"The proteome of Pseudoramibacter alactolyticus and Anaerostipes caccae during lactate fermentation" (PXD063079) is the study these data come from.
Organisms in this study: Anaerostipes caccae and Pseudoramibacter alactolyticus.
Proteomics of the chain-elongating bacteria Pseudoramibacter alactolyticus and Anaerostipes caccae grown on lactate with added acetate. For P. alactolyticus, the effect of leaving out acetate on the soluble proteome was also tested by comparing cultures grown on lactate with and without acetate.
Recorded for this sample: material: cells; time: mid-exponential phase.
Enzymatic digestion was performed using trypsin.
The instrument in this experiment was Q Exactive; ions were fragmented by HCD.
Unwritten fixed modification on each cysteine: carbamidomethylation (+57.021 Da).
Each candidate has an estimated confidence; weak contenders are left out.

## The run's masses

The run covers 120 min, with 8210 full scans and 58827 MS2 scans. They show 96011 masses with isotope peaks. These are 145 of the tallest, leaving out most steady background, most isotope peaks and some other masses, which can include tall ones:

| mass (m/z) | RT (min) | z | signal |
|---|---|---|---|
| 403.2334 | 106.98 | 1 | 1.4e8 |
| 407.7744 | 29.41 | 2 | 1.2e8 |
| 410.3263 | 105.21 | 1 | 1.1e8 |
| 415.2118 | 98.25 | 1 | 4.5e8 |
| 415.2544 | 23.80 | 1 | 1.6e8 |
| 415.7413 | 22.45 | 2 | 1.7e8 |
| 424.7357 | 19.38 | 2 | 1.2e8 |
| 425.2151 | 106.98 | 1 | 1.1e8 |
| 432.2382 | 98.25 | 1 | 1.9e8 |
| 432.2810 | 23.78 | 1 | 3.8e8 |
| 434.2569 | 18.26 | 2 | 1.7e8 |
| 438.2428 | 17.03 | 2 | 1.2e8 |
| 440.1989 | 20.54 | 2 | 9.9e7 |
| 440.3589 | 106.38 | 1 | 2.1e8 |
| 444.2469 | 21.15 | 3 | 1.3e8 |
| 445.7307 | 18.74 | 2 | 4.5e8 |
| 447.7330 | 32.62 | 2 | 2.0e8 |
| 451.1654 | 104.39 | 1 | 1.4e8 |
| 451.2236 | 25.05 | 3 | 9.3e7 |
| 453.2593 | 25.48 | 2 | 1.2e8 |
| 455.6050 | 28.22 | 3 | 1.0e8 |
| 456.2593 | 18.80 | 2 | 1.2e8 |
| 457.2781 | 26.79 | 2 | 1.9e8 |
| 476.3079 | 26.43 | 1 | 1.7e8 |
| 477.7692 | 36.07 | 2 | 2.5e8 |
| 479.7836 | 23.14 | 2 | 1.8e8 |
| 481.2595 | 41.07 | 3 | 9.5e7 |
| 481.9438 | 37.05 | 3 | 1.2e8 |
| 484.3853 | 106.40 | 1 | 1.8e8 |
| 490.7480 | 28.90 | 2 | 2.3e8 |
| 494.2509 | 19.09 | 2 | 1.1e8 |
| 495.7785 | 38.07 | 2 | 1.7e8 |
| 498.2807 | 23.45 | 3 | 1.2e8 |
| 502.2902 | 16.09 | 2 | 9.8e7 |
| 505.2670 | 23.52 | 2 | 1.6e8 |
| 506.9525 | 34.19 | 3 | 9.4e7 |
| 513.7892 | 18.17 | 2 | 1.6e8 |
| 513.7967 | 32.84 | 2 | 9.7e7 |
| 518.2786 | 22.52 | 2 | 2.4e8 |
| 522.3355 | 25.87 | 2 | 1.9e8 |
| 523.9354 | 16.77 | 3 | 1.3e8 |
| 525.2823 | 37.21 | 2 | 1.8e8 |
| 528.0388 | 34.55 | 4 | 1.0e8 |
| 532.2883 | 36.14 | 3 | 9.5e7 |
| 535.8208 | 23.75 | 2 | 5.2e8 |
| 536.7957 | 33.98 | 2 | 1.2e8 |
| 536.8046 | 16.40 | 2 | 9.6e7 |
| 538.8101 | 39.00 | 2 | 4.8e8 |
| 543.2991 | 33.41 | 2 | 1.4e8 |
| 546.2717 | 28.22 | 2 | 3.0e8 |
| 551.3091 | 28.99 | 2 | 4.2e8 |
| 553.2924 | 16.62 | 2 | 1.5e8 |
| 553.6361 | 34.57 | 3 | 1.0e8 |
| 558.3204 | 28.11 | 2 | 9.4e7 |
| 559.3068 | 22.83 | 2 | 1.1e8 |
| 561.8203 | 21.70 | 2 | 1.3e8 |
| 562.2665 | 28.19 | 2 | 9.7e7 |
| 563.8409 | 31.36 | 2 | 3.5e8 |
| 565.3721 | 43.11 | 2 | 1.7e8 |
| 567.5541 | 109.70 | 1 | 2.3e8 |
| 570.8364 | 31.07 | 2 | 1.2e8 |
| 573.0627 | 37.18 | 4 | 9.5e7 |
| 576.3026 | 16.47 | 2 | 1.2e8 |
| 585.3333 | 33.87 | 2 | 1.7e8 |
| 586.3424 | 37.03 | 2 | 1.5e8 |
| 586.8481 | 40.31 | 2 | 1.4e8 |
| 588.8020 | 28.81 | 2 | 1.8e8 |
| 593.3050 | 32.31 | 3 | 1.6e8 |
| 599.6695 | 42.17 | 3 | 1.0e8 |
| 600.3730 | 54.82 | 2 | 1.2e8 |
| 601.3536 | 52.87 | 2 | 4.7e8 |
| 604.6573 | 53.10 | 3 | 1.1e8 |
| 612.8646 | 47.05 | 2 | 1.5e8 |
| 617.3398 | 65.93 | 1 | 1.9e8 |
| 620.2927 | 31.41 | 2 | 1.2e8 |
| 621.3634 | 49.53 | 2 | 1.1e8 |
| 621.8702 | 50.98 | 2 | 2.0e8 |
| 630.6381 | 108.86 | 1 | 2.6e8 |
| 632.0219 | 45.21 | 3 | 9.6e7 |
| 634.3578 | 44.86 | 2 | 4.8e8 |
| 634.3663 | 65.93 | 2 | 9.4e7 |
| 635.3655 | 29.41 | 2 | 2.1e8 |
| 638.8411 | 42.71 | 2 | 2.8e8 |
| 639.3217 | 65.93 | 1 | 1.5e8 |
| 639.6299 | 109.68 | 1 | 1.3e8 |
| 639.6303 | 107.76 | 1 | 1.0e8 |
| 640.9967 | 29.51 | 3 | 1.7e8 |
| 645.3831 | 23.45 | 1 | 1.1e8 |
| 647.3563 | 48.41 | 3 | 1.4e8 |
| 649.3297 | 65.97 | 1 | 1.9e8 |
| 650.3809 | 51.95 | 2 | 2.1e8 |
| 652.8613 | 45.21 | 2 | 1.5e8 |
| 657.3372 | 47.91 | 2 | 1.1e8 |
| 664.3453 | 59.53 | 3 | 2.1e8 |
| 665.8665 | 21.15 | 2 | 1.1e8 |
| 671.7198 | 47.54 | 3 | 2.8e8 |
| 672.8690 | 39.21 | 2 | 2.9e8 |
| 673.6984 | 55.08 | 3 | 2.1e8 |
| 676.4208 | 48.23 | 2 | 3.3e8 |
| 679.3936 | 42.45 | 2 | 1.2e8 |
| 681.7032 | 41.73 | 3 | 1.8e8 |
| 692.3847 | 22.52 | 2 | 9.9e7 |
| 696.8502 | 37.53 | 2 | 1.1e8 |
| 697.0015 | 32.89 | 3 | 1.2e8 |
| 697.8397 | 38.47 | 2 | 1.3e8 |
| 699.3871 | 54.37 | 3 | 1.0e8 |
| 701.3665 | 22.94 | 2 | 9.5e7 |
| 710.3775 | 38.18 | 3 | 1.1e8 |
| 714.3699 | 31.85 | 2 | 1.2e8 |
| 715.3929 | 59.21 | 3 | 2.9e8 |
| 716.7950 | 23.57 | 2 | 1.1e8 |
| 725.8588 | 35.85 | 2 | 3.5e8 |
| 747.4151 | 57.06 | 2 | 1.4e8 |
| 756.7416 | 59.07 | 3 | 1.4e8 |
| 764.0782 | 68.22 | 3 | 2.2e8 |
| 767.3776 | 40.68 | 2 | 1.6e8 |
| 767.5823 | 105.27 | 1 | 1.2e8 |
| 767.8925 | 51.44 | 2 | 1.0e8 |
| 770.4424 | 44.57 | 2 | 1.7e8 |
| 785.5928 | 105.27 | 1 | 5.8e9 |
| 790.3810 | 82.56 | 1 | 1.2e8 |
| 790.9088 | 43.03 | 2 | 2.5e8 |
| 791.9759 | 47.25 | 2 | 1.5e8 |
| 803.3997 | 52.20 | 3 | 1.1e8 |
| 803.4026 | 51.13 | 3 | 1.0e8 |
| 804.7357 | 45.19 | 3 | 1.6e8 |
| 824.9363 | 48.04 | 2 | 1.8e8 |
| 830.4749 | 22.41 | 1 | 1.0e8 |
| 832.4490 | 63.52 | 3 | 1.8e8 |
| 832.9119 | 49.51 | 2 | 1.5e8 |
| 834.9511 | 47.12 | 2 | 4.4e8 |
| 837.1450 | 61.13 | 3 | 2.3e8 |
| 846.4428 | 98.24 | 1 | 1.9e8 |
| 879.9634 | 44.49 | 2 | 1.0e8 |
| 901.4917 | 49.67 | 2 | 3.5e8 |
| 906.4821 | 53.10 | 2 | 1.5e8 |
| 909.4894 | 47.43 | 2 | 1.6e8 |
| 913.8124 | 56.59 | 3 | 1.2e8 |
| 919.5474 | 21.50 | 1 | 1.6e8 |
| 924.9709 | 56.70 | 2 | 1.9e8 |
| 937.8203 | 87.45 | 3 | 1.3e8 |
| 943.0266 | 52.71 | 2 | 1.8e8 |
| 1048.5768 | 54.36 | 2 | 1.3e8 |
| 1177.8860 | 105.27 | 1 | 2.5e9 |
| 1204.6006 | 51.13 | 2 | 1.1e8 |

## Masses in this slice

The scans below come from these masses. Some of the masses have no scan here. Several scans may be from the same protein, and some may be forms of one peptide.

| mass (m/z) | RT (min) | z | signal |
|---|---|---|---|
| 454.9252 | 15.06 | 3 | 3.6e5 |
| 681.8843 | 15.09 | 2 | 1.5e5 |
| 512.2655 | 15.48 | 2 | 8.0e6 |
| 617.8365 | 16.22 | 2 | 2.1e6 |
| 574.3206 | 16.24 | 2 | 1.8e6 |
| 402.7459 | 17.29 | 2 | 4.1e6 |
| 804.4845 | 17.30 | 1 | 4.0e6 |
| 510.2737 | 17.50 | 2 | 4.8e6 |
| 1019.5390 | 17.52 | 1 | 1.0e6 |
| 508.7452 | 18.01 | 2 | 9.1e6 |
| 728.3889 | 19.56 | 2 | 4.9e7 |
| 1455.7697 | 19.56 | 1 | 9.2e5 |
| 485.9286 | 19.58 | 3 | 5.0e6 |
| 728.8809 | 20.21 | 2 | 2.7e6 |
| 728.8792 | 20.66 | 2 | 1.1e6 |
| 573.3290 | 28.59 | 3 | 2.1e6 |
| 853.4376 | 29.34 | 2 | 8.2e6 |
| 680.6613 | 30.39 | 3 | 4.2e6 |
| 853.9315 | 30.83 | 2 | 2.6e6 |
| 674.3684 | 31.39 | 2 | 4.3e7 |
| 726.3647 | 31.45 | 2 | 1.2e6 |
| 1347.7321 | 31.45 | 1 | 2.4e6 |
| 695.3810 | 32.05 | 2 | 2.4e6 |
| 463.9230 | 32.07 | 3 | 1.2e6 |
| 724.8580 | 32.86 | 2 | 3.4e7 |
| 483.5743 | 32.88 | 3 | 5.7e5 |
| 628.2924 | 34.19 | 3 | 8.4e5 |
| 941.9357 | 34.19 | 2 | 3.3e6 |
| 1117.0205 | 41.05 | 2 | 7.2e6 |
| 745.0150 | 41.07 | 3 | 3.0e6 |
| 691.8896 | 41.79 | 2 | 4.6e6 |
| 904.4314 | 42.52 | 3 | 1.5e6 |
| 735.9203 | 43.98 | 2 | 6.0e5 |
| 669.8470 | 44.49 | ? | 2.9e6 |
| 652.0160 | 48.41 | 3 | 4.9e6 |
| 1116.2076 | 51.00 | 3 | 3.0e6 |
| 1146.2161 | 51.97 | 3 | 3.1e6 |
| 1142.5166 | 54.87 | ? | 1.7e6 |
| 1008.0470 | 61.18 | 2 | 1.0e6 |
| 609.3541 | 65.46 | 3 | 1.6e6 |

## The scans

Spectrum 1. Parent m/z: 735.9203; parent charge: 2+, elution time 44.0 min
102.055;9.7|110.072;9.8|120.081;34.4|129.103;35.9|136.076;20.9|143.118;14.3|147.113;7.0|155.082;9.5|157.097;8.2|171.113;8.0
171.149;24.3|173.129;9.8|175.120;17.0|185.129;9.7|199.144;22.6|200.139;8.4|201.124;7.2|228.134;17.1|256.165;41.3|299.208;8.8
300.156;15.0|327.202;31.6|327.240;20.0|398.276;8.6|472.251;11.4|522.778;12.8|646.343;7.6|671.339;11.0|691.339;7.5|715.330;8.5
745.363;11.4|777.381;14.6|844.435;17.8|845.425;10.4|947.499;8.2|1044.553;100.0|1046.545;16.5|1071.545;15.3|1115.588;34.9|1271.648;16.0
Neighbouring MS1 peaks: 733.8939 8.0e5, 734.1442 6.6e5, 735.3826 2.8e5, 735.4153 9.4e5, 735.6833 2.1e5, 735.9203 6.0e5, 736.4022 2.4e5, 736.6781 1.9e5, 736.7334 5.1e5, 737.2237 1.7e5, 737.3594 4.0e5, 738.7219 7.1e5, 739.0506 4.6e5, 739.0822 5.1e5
Proposed sequence: unidentified

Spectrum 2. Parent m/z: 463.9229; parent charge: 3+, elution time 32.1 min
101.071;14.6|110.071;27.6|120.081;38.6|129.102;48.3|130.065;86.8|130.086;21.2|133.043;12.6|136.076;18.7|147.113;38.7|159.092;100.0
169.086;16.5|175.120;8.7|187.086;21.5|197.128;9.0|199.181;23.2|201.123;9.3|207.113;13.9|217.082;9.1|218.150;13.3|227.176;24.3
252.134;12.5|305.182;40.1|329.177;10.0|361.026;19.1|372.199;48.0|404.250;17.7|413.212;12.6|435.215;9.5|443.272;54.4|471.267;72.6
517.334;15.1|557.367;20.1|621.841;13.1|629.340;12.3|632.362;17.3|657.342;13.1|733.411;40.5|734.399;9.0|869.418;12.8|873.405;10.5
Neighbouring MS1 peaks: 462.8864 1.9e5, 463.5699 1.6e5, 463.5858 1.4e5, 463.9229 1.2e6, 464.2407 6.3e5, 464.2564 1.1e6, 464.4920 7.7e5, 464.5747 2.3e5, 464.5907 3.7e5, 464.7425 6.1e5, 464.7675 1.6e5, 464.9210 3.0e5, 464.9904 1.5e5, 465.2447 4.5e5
Proposed sequence: RSQVWTDLVSAK
Estimated probability: 0.99
Fragment annotation: 101.071 imm. Q; 129.102 y1-18; 130.086 y1-17; 147.113 y1; 159.092 imm. W; 201.123 y2-17; 217.082 int TD; 218.150 y2; 305.182 y3; 329.177 b5^2; 372.199 b3; 404.250 y4; 443.272 a4; 471.267 b4; 517.334 y5; 632.362 y6; 657.342 b5; 733.411 y7

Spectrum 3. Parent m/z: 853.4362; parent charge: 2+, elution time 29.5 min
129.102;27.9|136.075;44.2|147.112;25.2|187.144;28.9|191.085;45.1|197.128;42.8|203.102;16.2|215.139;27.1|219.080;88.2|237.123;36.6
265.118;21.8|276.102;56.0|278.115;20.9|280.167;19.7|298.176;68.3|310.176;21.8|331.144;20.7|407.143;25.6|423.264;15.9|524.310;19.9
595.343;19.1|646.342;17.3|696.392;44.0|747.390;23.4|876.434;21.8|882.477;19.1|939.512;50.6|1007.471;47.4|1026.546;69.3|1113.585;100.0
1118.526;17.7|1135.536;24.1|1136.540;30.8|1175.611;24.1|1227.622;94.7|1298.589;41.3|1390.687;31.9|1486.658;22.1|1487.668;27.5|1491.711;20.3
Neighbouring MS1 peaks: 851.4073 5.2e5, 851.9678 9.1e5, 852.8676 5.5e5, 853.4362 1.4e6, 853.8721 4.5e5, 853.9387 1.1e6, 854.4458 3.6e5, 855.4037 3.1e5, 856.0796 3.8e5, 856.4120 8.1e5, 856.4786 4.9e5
Proposed sequence: ITTYNSSGSVTATLYK
Estimated probability: 0.99
Fragment annotation: 129.102 y1-18; 136.075 imm. Y; 147.112 y1; 187.144 a2; 197.128 b2-18; 203.102 int TT; 215.139 b2; 237.123 int TY-28; 265.118 int TY; 278.115 int YN; 298.176 b3-18; 310.176 y2; 423.264 y3; 524.310 y4; 595.343 y5; 696.392 y6; 882.477 y8; 939.512 y9; 1026.546 y10; 1113.585 y11; 1227.622 y12; 1390.687 y13; 1491.711 y14
Looks chimeric with: M[Oxidation]AGMYQMETEQLEK (2+), giving 219.080 b2; 276.102 b3; 407.143 b4; 646.342 y5; 747.390 y6; 876.434 y7; 1007.471 y8; 1135.536 y9; 1298.589 y10; 1486.658 y12

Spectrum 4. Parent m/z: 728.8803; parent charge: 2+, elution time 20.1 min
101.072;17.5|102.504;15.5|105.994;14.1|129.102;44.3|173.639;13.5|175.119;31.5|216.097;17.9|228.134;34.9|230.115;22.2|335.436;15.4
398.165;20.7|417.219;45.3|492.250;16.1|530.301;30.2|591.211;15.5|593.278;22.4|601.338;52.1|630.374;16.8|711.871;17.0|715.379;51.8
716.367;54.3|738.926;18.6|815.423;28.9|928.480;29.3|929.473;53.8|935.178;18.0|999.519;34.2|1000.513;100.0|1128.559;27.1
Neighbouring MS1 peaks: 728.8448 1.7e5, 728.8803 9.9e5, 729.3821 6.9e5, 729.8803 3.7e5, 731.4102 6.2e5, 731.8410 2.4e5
Proposed sequence: INTQANVN[Deamidated]AINQR
Estimated probability: 0.95
Fragment annotation: 101.072 imm. Q; 175.119 y1; 216.097 int NT; 228.134 b2; 417.219 y3; 492.250 y9-17^2; 530.301 y4; 601.338 y5; 716.367 y6; 815.423 y7; 929.473 y8; 1000.513 y9; 1128.559 y10

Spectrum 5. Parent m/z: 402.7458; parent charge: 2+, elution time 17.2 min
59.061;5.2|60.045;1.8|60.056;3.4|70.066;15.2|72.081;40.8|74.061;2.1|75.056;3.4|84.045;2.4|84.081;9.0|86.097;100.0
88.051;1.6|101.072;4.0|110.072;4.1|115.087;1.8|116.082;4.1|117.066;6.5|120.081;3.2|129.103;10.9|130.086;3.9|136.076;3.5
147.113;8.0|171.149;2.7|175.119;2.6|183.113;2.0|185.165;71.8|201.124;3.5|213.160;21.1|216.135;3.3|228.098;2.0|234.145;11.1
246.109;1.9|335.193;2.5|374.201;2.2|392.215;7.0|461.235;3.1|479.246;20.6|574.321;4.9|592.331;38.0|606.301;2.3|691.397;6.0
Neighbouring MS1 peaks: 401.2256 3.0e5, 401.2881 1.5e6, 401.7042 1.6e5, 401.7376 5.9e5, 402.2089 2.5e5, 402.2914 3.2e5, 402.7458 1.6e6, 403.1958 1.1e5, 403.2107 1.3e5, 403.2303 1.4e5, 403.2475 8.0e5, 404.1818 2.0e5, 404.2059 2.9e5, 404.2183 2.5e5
Proposed sequence: LVISGTSK
Estimated probability: 0.99
Fragment annotation: 60.045 imm. S; 72.081 imm. V; 74.061 imm. T; 84.081 imm. K-17; 86.097 imm. L/I; 129.103 y1-18; 130.086 y1-17; 147.113 y1; 183.113 int IS-18; 185.165 a2; 201.124 int IS; 213.160 b2; 216.135 y2-18; 228.098 int SGT-18; 234.145 y2; 246.109 int SGT; 335.193 y3; 374.201 y4-18; 392.215 y4; 461.235 y5-18; 479.246 y5; 574.321 y6-18; 592.331 y6; 691.397 y7

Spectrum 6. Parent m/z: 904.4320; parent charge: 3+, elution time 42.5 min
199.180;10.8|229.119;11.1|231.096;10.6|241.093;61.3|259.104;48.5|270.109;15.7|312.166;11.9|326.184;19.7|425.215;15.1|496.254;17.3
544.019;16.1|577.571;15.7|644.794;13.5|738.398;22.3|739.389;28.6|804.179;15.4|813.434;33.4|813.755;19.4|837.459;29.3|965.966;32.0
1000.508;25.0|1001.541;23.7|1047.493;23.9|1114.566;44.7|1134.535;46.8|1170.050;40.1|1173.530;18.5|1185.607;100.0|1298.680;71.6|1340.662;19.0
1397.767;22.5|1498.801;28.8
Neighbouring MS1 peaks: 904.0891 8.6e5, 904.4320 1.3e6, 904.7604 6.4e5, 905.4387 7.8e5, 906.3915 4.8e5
Proposed sequence: GNSIASSYSDDDTVIANYVNKGTYR as its M+1 isotope
Estimated probability: 0.99
Fragment annotation: 241.093 b3-18; 259.104 b3; 425.215 b5-18; 496.254 y4; 738.398 y6; 837.459 y7; 965.966 y17^2; 1000.508 y8; 1047.493 y18^2; 1114.566 y9; 1134.535 y20^2; 1170.050 y21^2; 1185.607 y10; 1298.680 y11; 1397.767 y12; 1498.801 y13

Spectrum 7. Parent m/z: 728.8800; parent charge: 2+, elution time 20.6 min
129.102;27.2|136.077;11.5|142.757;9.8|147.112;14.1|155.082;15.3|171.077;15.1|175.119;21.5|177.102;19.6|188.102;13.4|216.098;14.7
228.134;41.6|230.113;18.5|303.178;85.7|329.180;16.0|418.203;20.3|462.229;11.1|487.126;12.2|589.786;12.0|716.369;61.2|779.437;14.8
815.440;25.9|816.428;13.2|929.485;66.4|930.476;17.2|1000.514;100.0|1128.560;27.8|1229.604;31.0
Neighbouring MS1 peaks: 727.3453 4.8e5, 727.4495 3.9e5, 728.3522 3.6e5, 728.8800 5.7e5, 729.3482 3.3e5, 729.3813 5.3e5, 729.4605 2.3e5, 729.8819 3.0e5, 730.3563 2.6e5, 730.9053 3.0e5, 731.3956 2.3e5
Same precursor as scan 4 and at about the same time. A modification may sit on another residue here, which would move the fragments between the two sites. Recurring here: scan 4's b2, y1, y6, y7, y8, y9 and y10.
Proposed sequence: INTQANVNAIN[Deamidated]QR
Estimated probability: 0.98
Fragment annotation: 175.119 y1; 188.102 int NT-28; 216.098 int NT; 228.134 b2; 230.113 int TQ; 303.178 y2; 329.180 b3; 418.203 y3; 716.369 y6; 815.440 y7; 929.485 y8; 1000.514 y9; 1128.560 y10; 1229.604 y11

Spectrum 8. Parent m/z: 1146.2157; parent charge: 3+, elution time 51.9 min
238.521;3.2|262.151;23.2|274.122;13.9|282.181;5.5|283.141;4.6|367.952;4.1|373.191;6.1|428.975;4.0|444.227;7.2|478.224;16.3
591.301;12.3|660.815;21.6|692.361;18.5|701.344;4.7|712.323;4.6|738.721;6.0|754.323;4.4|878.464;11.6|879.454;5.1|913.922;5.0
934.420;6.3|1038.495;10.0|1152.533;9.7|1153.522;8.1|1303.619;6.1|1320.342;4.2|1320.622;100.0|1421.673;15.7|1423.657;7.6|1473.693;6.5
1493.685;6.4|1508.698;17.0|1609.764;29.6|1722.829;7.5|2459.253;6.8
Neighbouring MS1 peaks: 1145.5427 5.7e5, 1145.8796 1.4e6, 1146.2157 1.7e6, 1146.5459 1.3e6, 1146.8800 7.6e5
Proposed sequence: LCVAFGNSYVDQSTGLITSTPANCSVTITDSR as its M+2 isotope
Estimated probability: 0.80
Not ruled out: LCVAFGN[Deamidated]SYVDQSTGLITSTPANCSVTITDSR as its M+1 isotope 0.05
Fragment annotation for the first candidate: 262.151 y2; 274.122 b2; 283.141 int PAN; 373.191 b3; 444.227 b4; 478.224 y4; 591.301 b5; 660.815 y12^2; 692.361 y6; 878.464 y8; 1038.495 y9; 1152.533 y10; 1320.622 y12; 1421.673 y13; 1508.698 y14; 1609.764 y15; 1722.829 y16

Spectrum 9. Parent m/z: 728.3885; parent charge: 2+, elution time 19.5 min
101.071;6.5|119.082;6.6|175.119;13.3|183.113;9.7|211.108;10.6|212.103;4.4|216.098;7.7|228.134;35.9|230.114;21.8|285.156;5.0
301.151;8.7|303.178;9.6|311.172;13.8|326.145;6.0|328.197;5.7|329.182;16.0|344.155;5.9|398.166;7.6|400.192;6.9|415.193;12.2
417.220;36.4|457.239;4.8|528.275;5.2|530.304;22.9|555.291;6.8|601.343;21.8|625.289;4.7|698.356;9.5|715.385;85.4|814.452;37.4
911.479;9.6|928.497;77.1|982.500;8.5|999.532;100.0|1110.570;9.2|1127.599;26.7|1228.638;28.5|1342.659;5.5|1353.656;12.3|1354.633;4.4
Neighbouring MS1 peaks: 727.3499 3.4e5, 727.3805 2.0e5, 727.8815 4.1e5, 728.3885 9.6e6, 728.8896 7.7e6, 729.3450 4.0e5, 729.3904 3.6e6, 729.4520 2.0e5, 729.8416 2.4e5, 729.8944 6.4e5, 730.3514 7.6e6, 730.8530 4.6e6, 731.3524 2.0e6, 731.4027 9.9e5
Compared with scan 7, this peptide measures about 0.98 Da lighter. The peaks in common include that scan's b2, b3, y1 and y2. Moved by the same mass: that scan's y3 to 417.220, y6 to 715.385, y7 to 814.452, y8 to 928.497, y9 to 999.532.
Proposed sequence: INTQANVNAINQR
Estimated probability: 0.99
Fragment annotation: 101.071 imm. Q; 175.119 y1; 211.108 b2-17; 212.103 int TQ-18; 216.098 int NT; 228.134 b2; 230.114 int TQ; 285.156 int ANV; 301.151 int TQA; 303.178 y2; 311.172 b3-18; 326.145 int NTQ-18; 329.182 b3; 344.155 int NTQ; 400.192 y3-17; 415.193 int NTQA; 417.220 y3; 457.239 b4; 528.275 b5; 530.304 y4; 601.343 y5; 625.289 b6-17; 698.356 y6-17; 715.385 y6; 814.452 y7; 928.497 y8; 982.500 y9-17; 999.532 y9; 1110.570 y10-17; 1127.599 y10; 1228.638 y11

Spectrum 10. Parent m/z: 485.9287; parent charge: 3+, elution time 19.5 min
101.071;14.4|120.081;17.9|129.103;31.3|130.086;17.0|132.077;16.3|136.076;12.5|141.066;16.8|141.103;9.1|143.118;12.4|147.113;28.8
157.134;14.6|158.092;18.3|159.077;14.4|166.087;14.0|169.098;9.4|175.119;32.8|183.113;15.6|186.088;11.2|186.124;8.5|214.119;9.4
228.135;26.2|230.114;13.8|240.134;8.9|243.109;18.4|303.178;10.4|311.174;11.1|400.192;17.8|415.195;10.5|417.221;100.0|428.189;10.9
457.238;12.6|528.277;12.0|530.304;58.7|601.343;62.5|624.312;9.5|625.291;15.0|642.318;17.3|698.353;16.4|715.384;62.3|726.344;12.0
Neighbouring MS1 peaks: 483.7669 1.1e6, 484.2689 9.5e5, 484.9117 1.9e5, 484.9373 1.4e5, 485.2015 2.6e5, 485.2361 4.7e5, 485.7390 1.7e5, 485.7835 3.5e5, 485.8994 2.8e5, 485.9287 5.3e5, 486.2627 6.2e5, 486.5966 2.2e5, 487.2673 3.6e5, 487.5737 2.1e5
The same neutral mass as scan 9, at another charge and at about the same time. Shared peaks include that scan's b4, b5, y1, y2, y3, y4, y5 and y6.
Proposed sequence: INTQANVNAINQR
Estimated probability: 0.99
Fragment annotation: 101.071 imm. Q; 158.092 y1-17; 175.119 y1; 186.088 int AN; 186.124 int NV-28; 214.119 int NV; 228.135 b2; 230.114 int TQ; 243.109 int NQ; 303.178 y2; 311.174 b3-18; 400.192 y3-17; 415.195 int NTQA; 417.221 y3; 457.238 b4; 528.277 b5; 530.304 y4; 601.343 y5; 624.312 b6-18; 625.291 b6-17; 642.318 b6; 698.353 y6-17; 715.384 y6

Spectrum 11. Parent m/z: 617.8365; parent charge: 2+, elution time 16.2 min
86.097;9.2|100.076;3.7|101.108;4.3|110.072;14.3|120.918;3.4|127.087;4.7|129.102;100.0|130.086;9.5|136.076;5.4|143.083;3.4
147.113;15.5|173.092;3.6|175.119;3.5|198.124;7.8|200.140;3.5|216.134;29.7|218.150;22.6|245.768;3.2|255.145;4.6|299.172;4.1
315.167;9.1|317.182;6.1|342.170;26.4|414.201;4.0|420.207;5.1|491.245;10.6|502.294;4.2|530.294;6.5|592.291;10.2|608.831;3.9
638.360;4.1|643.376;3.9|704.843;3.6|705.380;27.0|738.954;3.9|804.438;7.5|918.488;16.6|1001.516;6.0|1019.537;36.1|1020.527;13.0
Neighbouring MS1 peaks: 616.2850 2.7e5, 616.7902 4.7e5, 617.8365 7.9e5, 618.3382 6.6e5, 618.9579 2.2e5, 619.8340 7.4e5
Proposed sequence: SKTNVLTASDAK
Estimated probability: 0.99
Fragment annotation: 86.097 imm. L/I; 101.108 imm. K; 129.102 y1-18; 130.086 y1-17; 147.113 y1; 173.092 int TA; 198.124 b2-18; 200.140 y2-18; 216.134 b2; 218.150 y2; 299.172 b3-18; 315.167 y3-18; 317.182 b3; 414.201 b4-17; 420.207 y4; 491.245 y5; 530.294 b5; 592.291 y6; 608.831 parent-18^2; 643.376 b6; 705.380 y7; 804.438 y8; 918.488 y9; 1001.516 y10-18; 1019.537 y10

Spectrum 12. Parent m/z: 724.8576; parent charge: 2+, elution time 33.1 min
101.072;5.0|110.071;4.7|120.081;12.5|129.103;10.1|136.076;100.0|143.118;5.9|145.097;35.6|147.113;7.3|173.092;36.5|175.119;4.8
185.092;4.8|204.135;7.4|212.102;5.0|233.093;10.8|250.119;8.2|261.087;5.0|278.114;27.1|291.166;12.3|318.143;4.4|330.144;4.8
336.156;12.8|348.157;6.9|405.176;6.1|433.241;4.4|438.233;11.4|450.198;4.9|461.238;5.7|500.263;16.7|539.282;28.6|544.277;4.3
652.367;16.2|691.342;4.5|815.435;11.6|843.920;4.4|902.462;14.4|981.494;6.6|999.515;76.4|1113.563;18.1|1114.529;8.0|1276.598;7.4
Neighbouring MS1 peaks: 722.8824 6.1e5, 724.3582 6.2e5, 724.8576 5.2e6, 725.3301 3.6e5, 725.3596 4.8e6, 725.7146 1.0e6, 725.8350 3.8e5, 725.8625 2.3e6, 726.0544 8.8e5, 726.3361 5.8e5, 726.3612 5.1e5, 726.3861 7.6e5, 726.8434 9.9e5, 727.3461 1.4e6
Proposed sequence: TAYNPSYITFSGK
Estimated probability: 0.99
Fragment annotation: 120.081 imm. F; 129.103 y1-18; 136.076 imm. Y; 145.097 a2; 147.113 y1; 173.092 b2; 185.092 int PS; 204.135 y2; 212.102 int NP; 250.119 int YN-28; 278.114 int YN; 291.166 y3; 318.143 b3-18; 330.144 int PSY-18; 336.156 b3; 348.157 int PSY; 438.233 y4; 450.198 b4; 461.238 int PSYI; 500.263 y9^2; 539.282 y5; 652.367 y6; 815.435 y7; 902.462 y8; 999.515 y9; 1113.563 y10

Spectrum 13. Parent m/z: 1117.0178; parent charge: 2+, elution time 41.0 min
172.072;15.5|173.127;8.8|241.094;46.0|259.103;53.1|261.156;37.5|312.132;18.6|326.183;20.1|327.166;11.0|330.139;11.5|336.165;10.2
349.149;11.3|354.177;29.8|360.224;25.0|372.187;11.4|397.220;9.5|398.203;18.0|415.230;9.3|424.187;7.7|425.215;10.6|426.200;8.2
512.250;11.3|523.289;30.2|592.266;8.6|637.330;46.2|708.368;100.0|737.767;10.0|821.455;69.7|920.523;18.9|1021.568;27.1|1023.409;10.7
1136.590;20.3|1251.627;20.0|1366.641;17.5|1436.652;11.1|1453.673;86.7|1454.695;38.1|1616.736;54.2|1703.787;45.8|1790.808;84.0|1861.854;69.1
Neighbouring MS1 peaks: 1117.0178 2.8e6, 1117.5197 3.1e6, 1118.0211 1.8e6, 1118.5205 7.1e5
Proposed sequence: GNSIASSYSDDDTVIANYVNK
Estimated probability: 0.99
Fragment annotation: 172.072 b2; 241.094 b3-18; 259.103 b3; 261.156 y2; 349.149 int ANY; 354.177 b4-18; 360.224 y3; 372.187 b4; 425.215 b5-18; 426.200 b5-17; 512.250 b6-18; 523.289 y4; 637.330 y5; 708.368 y6; 821.455 y7; 920.523 y8; 1021.568 y9; 1136.590 y10; 1251.627 y11; 1366.641 y12; 1436.652 y13-17; 1453.673 y13; 1616.736 y14; 1703.787 y15; 1790.808 y16; 1861.854 y17

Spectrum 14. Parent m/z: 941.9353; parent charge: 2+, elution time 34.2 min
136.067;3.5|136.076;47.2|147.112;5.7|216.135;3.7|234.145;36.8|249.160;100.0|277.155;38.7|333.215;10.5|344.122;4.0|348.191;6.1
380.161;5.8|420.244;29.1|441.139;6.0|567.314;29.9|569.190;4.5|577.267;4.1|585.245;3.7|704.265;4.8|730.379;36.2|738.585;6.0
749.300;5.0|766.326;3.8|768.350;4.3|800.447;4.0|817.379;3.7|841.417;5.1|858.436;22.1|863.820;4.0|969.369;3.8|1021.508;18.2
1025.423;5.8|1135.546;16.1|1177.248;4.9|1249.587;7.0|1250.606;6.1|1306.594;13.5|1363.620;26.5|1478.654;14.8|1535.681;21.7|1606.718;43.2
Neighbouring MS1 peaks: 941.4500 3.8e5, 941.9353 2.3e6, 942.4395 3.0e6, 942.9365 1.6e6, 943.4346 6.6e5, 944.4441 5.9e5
Proposed sequence: YIAGN[Deamidated]GGNNYQYFSVSK
Estimated probability: 0.99
Fragment annotation: 136.076 imm. Y; 147.112 y1; 216.135 y2-18; 234.145 y2; 249.160 a2; 277.155 b2; 333.215 y3; 344.122 int N[Deamidated]GGN; 348.191 b3; 420.244 y4; 567.314 y5; 577.267 b6; 730.379 y6; 768.350 y14^2; 841.417 y7-17; 858.436 y7; 1021.508 y8; 1025.423 b10; 1135.546 y9; 1249.587 y10; 1306.594 y11; 1363.620 y12; 1478.654 y13; 1535.681 y14; 1606.718 y15

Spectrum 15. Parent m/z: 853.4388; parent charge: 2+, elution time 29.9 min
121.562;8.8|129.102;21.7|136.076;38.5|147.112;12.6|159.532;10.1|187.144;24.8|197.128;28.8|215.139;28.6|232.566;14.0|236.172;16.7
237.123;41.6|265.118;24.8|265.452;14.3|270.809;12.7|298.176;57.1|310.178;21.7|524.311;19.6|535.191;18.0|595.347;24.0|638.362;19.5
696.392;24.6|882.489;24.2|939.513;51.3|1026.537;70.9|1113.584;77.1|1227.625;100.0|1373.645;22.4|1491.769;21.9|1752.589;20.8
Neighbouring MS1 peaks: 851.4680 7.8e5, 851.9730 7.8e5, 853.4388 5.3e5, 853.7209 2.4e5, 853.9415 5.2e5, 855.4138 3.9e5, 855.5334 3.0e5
The same precursor as scan 3 and at about the same time. Recurring here: scan 3's y4, y5, y6, y8, y9, y10, y11 and y12.
Proposed sequence: ITTYNSSGSVTATLYK
Estimated probability: 0.99
Fragment annotation: 129.102 y1-18; 136.076 imm. Y; 147.112 y1; 187.144 a2; 197.128 b2-18; 215.139 b2; 237.123 int TY-28; 265.118 int TY; 298.176 b3-18; 310.178 y2; 524.311 y4; 595.347 y5; 696.392 y6; 882.489 y8; 939.513 y9; 1026.537 y10; 1113.584 y11; 1227.625 y12; 1373.645 y13-17

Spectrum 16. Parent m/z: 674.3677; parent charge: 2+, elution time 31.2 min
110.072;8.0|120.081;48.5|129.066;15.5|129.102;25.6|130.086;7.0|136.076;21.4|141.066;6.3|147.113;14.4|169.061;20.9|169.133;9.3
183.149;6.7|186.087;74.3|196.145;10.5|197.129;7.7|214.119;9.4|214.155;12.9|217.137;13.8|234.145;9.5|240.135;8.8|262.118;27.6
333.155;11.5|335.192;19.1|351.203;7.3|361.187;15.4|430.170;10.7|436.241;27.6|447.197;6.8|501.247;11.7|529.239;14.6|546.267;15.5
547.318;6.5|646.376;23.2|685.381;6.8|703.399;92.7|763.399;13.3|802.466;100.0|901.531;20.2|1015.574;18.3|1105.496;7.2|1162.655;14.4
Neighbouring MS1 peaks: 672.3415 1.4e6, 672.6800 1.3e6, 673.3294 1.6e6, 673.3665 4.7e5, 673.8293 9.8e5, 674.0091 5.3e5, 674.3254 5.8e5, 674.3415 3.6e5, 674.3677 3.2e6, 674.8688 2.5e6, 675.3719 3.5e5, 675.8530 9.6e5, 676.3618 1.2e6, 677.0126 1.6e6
Proposed sequence: GQFNVVGPITTSK
Estimated probability: 0.99
Fragment annotation: 120.081 imm. F; 129.102 y1-18; 130.086 y1-17; 147.113 y1; 169.061 b2-17; 186.087 b2; 214.119 int NV; 234.145 y2; 262.118 int FN; 333.155 b3; 335.192 y3; 361.187 int FNV; 430.170 b4-17; 436.241 y4; 447.197 b4; 529.239 b5-17; 546.267 b5; 646.376 y6; 685.381 y7-18; 703.399 y7; 802.466 y8; 901.531 y9; 1015.574 y10; 1162.655 y11

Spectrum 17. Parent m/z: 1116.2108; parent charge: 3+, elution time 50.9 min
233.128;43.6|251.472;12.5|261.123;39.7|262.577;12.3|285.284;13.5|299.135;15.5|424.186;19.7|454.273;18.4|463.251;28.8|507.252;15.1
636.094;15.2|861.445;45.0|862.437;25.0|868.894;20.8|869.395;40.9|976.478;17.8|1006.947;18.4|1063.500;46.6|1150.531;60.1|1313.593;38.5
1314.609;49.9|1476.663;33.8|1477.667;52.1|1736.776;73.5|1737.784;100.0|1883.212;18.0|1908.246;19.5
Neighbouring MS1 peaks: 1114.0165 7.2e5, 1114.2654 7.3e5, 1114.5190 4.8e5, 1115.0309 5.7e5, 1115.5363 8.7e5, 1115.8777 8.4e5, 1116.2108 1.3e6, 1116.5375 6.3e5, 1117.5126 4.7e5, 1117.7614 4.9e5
Proposed sequence: LTVSAPYNSAVATGYLPYYYSSDNGNLSGTAK as its M+2 isotope
Estimated probability: 0.85
Fragment annotation: 233.128 int PY-28; 261.123 int PY; 424.186 int PYY; 454.273 b5-18; 463.251 y5; 861.445 y9; 868.894 y16^2; 869.395 y16^2 M+1; 976.478 y10; 1063.500 y11; 1150.531 y12; 1313.593 y13; 1476.663 y14; 1477.667 y14 M+1; 1736.776 y16; 1737.784 y16 M+1

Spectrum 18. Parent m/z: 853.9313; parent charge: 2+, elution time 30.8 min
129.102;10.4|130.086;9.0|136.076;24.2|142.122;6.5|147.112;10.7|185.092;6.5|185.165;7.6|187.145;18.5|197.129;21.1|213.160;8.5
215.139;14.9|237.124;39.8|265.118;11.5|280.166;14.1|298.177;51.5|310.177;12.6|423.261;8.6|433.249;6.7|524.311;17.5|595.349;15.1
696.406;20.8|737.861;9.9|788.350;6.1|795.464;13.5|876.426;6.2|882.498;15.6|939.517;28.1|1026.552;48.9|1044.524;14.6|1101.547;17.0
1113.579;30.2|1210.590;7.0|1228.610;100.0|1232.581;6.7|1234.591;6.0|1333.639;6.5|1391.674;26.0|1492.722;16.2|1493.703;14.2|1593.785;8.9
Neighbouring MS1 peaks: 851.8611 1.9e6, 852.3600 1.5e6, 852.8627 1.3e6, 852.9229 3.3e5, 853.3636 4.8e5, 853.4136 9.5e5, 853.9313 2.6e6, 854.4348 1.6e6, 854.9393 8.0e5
Relative to scan 15, the neutral mass is about 0.98 Da heavier. The peaks in common include that scan's y1, y2, y4, y5, y8, y9, y10 and y11. Moved by the same mass: scan 15's y12 to 1228.610.
Proposed sequence: ITTYN[Deamidated]SSGSVTATLYK
Estimated probability: 0.99
Fragment annotation: 129.102 y1-18; 130.086 y1-17; 136.076 imm. Y; 147.112 y1; 187.145 a2; 197.129 b2-18; 215.139 b2; 237.124 int TY-28; 265.118 int TY; 298.177 b3-18; 310.177 y2; 423.261 y3; 524.311 y4; 595.349 y5; 737.861 y14-18^2; 795.464 y7; 882.498 y8; 939.517 y9; 1026.552 y10; 1113.579 y11; 1210.590 y12-18; 1228.610 y12; 1391.674 y13; 1492.722 y14; 1593.785 y15

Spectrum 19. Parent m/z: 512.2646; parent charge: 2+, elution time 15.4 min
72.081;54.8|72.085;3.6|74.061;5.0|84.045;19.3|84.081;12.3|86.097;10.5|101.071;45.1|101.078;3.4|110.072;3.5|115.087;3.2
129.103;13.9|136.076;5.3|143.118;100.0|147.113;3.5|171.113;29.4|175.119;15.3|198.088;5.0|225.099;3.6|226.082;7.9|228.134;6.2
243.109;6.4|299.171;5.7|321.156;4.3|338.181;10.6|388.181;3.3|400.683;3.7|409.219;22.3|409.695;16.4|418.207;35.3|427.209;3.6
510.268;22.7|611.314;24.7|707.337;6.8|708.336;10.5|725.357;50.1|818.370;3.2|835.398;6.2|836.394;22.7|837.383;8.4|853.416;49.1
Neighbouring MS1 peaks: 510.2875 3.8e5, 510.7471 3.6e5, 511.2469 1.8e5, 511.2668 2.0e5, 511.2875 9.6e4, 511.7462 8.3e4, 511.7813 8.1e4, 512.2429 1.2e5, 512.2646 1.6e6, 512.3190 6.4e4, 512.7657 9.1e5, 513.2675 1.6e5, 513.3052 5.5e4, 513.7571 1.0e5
Proposed sequence: AVQNTTAYR
Estimated probability: 0.99
Fragment annotation: 72.081 imm. V; 74.061 imm. T; 84.045 imm. Q-17; 101.071 imm. Q; 136.076 imm. Y; 143.118 a2; 171.113 b2; 175.119 y1; 228.134 int VQ; 243.109 int QN; 299.171 b3; 321.156 y2-17; 338.181 y2; 388.181 int NTTA; 409.219 y3; 418.207 y7-18^2; 427.209 y7^2; 510.268 y4; 611.314 y5; 708.336 y6-17; 725.357 y6; 835.398 y7-18; 836.394 y7-17; 853.416 y7

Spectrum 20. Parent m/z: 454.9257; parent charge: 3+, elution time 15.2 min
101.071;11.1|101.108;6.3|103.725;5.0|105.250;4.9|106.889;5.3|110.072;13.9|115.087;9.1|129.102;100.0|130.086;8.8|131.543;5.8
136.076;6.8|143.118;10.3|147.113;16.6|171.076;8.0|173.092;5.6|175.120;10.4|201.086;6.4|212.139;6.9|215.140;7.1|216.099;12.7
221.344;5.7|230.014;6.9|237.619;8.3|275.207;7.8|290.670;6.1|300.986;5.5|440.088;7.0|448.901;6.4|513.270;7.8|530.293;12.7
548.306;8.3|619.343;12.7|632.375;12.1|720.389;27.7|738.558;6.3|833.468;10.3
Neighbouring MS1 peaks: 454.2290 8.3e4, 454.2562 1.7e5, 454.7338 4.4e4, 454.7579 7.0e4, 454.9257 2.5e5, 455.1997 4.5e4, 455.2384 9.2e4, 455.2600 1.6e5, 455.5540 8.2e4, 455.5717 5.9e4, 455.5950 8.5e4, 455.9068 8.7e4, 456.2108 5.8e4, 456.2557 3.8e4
Against scan 11, this peptide measures about 128.10 Da heavier. The peaks in common include that scan's b5 and y1. Moved by the same mass: scan 11's y4 to 548.306 (y5 here), y5 to 619.343 (y6 here), y6 to 720.389 (y7 here), y7 to 833.468 (y8 here).
Proposed sequence: SKTNVLTASDAKK
Estimated probability: 0.99
Fragment annotation: 101.108 imm. K; 129.102 y1-18; 130.086 y1-17; 147.113 y1; 275.207 y2; 513.270 b5-17; 530.293 b5; 548.306 y5; 619.343 y6; 720.389 y7; 833.468 y8

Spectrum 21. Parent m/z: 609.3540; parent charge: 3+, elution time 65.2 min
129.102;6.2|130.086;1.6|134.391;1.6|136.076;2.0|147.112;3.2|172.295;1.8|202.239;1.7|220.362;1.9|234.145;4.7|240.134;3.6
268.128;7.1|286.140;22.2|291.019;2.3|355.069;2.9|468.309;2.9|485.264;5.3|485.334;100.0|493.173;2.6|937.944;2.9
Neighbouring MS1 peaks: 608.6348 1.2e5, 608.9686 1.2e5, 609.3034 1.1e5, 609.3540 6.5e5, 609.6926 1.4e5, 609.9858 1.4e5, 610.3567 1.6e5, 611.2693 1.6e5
Proposed sequence: no confident match

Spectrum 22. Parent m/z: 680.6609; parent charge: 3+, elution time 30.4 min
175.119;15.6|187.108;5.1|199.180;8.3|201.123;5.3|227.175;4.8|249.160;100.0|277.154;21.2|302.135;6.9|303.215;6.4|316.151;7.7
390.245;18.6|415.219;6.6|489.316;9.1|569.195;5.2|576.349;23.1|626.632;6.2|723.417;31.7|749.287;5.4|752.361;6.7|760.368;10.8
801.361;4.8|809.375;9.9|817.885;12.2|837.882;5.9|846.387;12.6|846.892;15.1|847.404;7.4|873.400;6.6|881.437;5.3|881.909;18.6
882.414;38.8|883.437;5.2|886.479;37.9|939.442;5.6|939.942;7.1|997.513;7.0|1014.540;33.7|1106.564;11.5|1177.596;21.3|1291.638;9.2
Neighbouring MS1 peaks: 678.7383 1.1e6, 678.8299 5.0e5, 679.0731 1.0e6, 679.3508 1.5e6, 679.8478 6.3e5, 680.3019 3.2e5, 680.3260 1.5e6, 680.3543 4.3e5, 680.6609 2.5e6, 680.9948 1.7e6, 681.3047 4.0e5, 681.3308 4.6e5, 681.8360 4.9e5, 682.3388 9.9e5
Proposed sequence: YIAGN[Deamidated]GGNNYQYFSVSKR as its M+1 isotope
Estimated probability: 0.90
Fragment annotation: 175.119 y1; 187.108 int SV; 249.160 a2; 277.154 b2; 303.215 y2; 390.245 y3; 489.316 y4; 576.349 y5; 723.417 y6; 760.368 y13^2; 809.375 y14-17^2; 817.885 y14^2; 837.882 y15-17^2; 846.387 y15^2; 846.892 y15^2 M+1; 873.400 y16-17^2; 881.909 y16^2; 882.414 y16^2 M+1; 886.479 y7; 997.513 y8-17; 1014.540 y8; 1177.596 y9; 1291.638 y10

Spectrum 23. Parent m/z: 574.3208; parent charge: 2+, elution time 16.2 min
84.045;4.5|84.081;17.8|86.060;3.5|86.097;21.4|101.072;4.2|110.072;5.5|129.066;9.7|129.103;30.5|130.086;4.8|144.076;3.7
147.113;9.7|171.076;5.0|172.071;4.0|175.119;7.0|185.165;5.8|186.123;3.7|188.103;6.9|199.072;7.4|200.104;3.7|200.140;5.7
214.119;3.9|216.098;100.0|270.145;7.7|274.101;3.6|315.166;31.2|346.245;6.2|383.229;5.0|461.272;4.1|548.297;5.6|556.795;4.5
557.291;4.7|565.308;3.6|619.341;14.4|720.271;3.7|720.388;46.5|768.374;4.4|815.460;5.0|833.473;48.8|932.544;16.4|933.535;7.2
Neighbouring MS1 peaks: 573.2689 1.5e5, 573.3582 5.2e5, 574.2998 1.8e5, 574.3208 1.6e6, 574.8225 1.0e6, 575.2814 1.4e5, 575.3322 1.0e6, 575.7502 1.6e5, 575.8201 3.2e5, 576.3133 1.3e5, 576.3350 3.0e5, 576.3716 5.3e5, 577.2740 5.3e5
Against scan 20, the neutral mass is about 215.13 Da lighter. Shared peaks include that scan's y1, y6, y7 and y8. Shifted by that mass: scan 20's b5 to 315.166 (b3 here).
Proposed sequence: TNVLTASDAKK
Estimated probability: 0.99
Fragment annotation: 84.081 imm. K-17; 86.097 imm. L/I; 129.103 y1-18; 130.086 y1-17; 147.113 y1; 186.123 int NV-28; 188.103 a2; 199.072 b2-17; 200.140 int AK; 214.119 int NV; 216.098 b2; 315.166 b3; 346.245 y3; 461.272 y4; 619.341 y6; 720.388 y7; 815.460 y8-18; 833.473 y8; 932.544 y9

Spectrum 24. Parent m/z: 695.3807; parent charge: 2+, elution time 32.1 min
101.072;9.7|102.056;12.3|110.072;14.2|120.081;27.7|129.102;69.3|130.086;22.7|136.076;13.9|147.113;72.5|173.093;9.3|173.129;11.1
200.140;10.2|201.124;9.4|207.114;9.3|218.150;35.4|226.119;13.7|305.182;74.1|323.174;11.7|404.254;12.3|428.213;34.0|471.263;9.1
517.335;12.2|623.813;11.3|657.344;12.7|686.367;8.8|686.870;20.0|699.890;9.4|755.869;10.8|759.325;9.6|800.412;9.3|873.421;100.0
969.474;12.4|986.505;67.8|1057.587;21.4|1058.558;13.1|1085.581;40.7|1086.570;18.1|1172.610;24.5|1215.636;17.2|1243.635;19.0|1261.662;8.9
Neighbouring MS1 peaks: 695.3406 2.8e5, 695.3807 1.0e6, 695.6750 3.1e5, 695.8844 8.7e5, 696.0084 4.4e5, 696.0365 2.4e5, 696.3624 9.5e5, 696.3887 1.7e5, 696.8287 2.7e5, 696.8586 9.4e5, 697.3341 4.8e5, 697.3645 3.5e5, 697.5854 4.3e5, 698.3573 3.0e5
The same neutral mass as scan 2, in a different charge state and at about the same time. Shared peaks include scan 2's b4, b5, y1, y2, y3, y4 and y5.
Proposed sequence: RSQVWTDLVSAK
Estimated probability: 0.99
Fragment annotation: 101.072 imm. Q; 129.102 y1-18; 130.086 y1-17; 147.113 y1; 200.140 y2-18; 201.124 y2-17; 218.150 y2; 305.182 y3; 404.254 y4; 428.213 b7-18^2; 471.263 b4; 517.335 y5; 657.344 b5; 686.367 parent-18^2; 686.870 parent-17^2; 873.421 b7; 969.474 b8-17; 986.505 b8; 1085.581 b9; 1172.610 b10; 1215.636 y11-18; 1243.635 b11

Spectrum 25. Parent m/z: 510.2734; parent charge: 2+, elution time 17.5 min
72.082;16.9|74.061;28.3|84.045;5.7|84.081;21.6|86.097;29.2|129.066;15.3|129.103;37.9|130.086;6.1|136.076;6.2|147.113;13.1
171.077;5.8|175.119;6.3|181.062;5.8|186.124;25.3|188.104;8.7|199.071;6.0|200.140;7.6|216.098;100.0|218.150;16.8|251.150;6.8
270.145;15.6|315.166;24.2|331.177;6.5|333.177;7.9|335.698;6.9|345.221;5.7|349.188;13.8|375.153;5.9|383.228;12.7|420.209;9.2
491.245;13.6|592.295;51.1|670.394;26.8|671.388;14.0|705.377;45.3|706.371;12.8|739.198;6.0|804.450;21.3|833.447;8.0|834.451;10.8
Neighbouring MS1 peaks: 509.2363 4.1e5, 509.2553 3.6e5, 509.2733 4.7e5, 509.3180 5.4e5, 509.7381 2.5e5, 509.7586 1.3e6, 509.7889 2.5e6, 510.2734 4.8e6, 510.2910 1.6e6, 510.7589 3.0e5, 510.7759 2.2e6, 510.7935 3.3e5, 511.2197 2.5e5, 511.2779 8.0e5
Against scan 23, this peptide measures about 128.09 Da lighter. Shared peaks include that scan's b2, b3 and y1. Moved by the same mass: scan 23's y3 to 218.150 (y2 here), y4 to 333.177 (y3 here), y6 to 491.245 (y5 here), y7 to 592.295 (y6 here), y8 to 705.377 (y7 here).
Proposed sequence: TNVLTASDAK
Estimated probability: 0.99
Fragment annotation: 72.082 imm. V; 74.061 a1; 84.081 imm. K-17; 86.097 imm. L/I; 129.103 y1-18; 130.086 y1-17; 147.113 y1; 188.104 a2; 199.071 b2-17; 200.140 y2-18; 216.098 b2; 218.150 y2; 315.166 b3; 333.177 y3; 375.153 int TASD; 420.209 y4; 491.245 y5; 592.295 y6; 705.377 y7; 804.450 y8

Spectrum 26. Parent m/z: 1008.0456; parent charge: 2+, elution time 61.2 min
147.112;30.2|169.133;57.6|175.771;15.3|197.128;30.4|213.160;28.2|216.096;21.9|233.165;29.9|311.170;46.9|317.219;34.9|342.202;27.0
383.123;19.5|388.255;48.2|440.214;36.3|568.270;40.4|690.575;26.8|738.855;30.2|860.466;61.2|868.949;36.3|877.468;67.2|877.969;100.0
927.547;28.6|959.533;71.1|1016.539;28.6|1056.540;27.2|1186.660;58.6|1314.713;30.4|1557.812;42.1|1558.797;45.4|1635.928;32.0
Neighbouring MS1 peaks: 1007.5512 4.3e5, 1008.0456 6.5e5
Proposed sequence: FLPVNEQNLVCQAIAAVK as its M+1 isotope
Estimated probability: 0.95
Fragment annotation: 147.112 y1; 169.133 int PV-28; 197.128 int PV; 213.160 int LV; 233.165 a2; 311.170 int PVN; 317.219 y3; 388.255 y4; 440.214 int PVNE; 568.270 int PVNEQ; 860.466 y8; 868.949 y16-17^2; 877.468 y16^2; 877.969 y16^2 M+1; 959.533 y9; 1186.660 y11; 1314.713 y12; 1557.812 y14

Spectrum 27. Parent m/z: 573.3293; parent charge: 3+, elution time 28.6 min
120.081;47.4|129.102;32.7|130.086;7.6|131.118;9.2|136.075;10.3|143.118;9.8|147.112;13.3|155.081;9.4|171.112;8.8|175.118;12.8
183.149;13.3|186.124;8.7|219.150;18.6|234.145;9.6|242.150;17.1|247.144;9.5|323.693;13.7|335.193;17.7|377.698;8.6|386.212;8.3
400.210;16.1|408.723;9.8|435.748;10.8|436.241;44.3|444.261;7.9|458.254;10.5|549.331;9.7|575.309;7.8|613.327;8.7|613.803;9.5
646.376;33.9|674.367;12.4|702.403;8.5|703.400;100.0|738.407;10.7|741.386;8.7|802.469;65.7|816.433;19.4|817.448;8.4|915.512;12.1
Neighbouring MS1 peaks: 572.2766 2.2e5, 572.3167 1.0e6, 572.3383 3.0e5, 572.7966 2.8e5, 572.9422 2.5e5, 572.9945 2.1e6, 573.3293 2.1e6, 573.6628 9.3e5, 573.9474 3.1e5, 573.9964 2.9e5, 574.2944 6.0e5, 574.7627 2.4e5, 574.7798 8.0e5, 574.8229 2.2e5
Proposed sequence: IQKGQFNVVGPITTSK as its M+1 isotope
Estimated probability: 0.99
Fragment annotation: 120.081 imm. F; 129.102 y1-18; 130.086 y1-17; 147.112 y1; 155.081 int GP; 186.124 int KG; 234.145 y2; 242.150 b2; 323.693 y6^2; 335.193 y3; 400.210 b7-17^2; 408.723 b7^2; 436.241 y4; 458.254 b8^2; 549.331 y5; 646.376 y6; 674.367 y13^2; 702.403 b6; 703.400 y7; 738.407 y14^2; 802.469 y8; 816.433 b7; 915.512 b8

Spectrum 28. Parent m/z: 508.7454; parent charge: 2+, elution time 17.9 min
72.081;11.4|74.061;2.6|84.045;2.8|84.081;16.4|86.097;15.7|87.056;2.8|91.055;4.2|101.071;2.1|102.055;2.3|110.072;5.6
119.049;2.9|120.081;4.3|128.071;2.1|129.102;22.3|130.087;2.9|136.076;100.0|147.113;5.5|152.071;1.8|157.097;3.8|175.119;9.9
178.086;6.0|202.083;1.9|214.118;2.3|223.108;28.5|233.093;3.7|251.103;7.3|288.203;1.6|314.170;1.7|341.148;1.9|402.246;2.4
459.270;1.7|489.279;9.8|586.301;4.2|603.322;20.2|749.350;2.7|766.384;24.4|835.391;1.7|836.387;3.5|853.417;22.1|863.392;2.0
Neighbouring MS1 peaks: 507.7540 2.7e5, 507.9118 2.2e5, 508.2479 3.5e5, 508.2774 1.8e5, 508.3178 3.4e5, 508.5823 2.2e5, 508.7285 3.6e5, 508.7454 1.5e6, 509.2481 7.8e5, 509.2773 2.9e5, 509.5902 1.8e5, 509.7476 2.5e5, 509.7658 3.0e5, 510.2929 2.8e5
Proposed sequence: YSYNSNIR
Estimated probability: 0.99
Fragment annotation: 86.097 imm. L/I; 87.056 imm. N; 136.076 imm. Y; 175.119 y1; 202.083 int NS; 223.108 a2; 233.093 b2-18; 251.103 b2; 288.203 y2; 402.246 y3; 489.279 y4; 586.301 y5-17; 603.322 y5; 766.384 y6; 836.387 y7-17; 853.417 y7

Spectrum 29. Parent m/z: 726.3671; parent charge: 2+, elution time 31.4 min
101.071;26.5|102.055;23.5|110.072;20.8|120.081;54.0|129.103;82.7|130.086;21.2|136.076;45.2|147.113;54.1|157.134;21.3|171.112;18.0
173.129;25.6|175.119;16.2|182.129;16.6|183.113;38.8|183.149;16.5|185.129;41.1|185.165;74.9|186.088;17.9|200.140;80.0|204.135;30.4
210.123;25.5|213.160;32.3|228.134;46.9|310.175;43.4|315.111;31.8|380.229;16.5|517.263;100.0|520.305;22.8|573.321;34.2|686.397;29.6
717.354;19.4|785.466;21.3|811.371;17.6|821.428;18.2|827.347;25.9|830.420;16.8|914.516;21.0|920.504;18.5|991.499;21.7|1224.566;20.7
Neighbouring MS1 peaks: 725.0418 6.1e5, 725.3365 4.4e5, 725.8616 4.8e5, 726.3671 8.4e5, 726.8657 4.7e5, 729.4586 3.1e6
Proposed sequence: QVVANIYM[Oxidation]PTN[Deamidated]GK
Estimated probability: 0.70
Fragment annotation: 101.071 a1; 129.103 y1-18; 130.086 y1-17; 136.076 imm. Y; 147.113 y1; 171.112 int VA; 186.088 int AN; 200.140 a2; 204.135 y2; 210.123 b2-18; 228.134 b2; 310.175 b3-17; 380.229 b4-18; 517.263 y5; 717.354 parent-18^2

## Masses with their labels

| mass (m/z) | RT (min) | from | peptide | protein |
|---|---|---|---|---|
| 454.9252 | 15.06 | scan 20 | SKTNVLTASDAKK | Bacterial pre-peptidase domain protein (B0MAR5) |
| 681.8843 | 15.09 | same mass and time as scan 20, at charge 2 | SKTNVLTASDAKK | Bacterial pre-peptidase domain protein (B0MAR5) |
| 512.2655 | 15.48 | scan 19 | AVQNTTAYR | Bacterial pre-peptidase domain protein (B0MAR5) |
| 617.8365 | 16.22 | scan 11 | SKTNVLTASDAK | Bacterial pre-peptidase domain protein (B0MAR5) |
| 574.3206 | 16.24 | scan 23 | TNVLTASDAKK | Bacterial pre-peptidase domain protein (B0MAR5) |
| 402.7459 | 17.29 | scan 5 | LVISGTSK | Bacterial pre-peptidase domain protein (B0MAR5) |
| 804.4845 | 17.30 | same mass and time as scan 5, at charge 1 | LVISGTSK | Bacterial pre-peptidase domain protein (B0MAR5) |
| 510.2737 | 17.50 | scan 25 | TNVLTASDAK | Bacterial pre-peptidase domain protein (B0MAR5) |
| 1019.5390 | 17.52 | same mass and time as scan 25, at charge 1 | TNVLTASDAK | Bacterial pre-peptidase domain protein (B0MAR5) |
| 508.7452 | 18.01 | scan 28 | YSYNSNIR | Bacterial pre-peptidase domain protein (B0MAR5) |
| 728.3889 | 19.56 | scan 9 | INTQANVNAINQR | Bacterial pre-peptidase domain protein (B0MAR5) |
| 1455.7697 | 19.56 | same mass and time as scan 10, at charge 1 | INTQANVNAINQR | Bacterial pre-peptidase domain protein (B0MAR5) |
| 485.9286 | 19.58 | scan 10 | INTQANVNAINQR | Bacterial pre-peptidase domain protein (B0MAR5) |
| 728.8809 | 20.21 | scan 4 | INTQANVN[Deamidated]AINQR | Bacterial pre-peptidase domain protein (B0MAR5) |
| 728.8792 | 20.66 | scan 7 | INTQANVNAIN[Deamidated]QR | Bacterial pre-peptidase domain protein (B0MAR5) |
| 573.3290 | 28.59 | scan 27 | IQKGQFNVVGPITTSK as its M+1 isotope | Bacterial pre-peptidase domain protein (B0MAR5) |
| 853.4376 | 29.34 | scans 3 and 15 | ITTYNSSGSVTATLYK | Bacterial pre-peptidase domain protein (B0MAR5) |
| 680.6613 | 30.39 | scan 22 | YIAGN[Deamidated]GGNNYQYFSVSKR as its M+1 isotope | Bacterial pre-peptidase domain protein (B0MAR5) |
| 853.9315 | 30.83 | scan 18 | ITTYN[Deamidated]SSGSVTATLYK | Bacterial pre-peptidase domain protein (B0MAR5) |
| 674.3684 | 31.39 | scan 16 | GQFNVVGPITTSK | Bacterial pre-peptidase domain protein (B0MAR5) |
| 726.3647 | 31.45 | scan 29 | QVVANIYM[Oxidation]PTN[Deamidated]GK (uncertain) | Bacterial pre-peptidase domain protein (B0MAR5), if the peptide is right |
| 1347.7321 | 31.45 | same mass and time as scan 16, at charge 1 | GQFNVVGPITTSK | Bacterial pre-peptidase domain protein (B0MAR5) |
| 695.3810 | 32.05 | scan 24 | RSQVWTDLVSAK | Bacterial pre-peptidase domain protein (B0MAR5) |
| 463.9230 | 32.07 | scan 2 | RSQVWTDLVSAK | Bacterial pre-peptidase domain protein (B0MAR5) |
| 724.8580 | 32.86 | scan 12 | TAYNPSYITFSGK | Bacterial pre-peptidase domain protein (B0MAR5) |
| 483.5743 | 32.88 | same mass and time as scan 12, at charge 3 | TAYNPSYITFSGK | Bacterial pre-peptidase domain protein (B0MAR5) |
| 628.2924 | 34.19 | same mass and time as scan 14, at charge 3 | YIAGN[Deamidated]GGNNYQYFSVSK | Bacterial pre-peptidase domain protein (B0MAR5) |
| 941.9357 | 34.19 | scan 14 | YIAGN[Deamidated]GGNNYQYFSVSK | Bacterial pre-peptidase domain protein (B0MAR5) |
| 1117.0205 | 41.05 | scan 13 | GNSIASSYSDDDTVIANYVNK | Bacterial pre-peptidase domain protein (B0MAR5) |
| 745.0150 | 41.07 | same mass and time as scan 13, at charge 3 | GNSIASSYSDDDTVIANYVNK | Bacterial pre-peptidase domain protein (B0MAR5) |
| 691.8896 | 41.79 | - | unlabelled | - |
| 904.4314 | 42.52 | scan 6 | GNSIASSYSDDDTVIANYVNKGTYR as its M+1 isotope | Bacterial pre-peptidase domain protein (B0MAR5) |
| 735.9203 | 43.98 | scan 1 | unlabelled | - |
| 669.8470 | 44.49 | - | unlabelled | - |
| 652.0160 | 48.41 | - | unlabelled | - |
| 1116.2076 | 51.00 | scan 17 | LTVSAPYNSAVATGYLPYYYSSDNGNLSGTAK as its M+2 isotope | Bacterial pre-peptidase domain protein (B0MAR5) |
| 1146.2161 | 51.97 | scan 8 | LCVAFGNSYVDQSTGLITSTPANCSVTITDSR as its M+2 isotope (uncertain) | Bacterial pre-peptidase domain protein (B0MAR5) |
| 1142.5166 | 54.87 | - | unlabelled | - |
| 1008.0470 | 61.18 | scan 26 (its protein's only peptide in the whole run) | FLPVNEQNLVCQAIAAVK as its M+1 isotope | ispE (rests on one peptide) |
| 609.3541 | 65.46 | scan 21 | unlabelled | - |

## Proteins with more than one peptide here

- Scans 2, 3, 4, 5, 6, 7, 8, 9, 10, 11, 12, 13, 14, 15, 16, 17, 18, 19, 20, 22, 23, 24, 25, 27 and 28: 19 peptides of Bacterial pre-peptidase domain protein (ANACAC_00641, B0MAR5, Anaerostipes caccae). These scans cover residues 75-112, 126-243, 267-274, 286-293, 325-337, 356-371 and 380-392 of its 419 residues. Scan 29 may belong here too.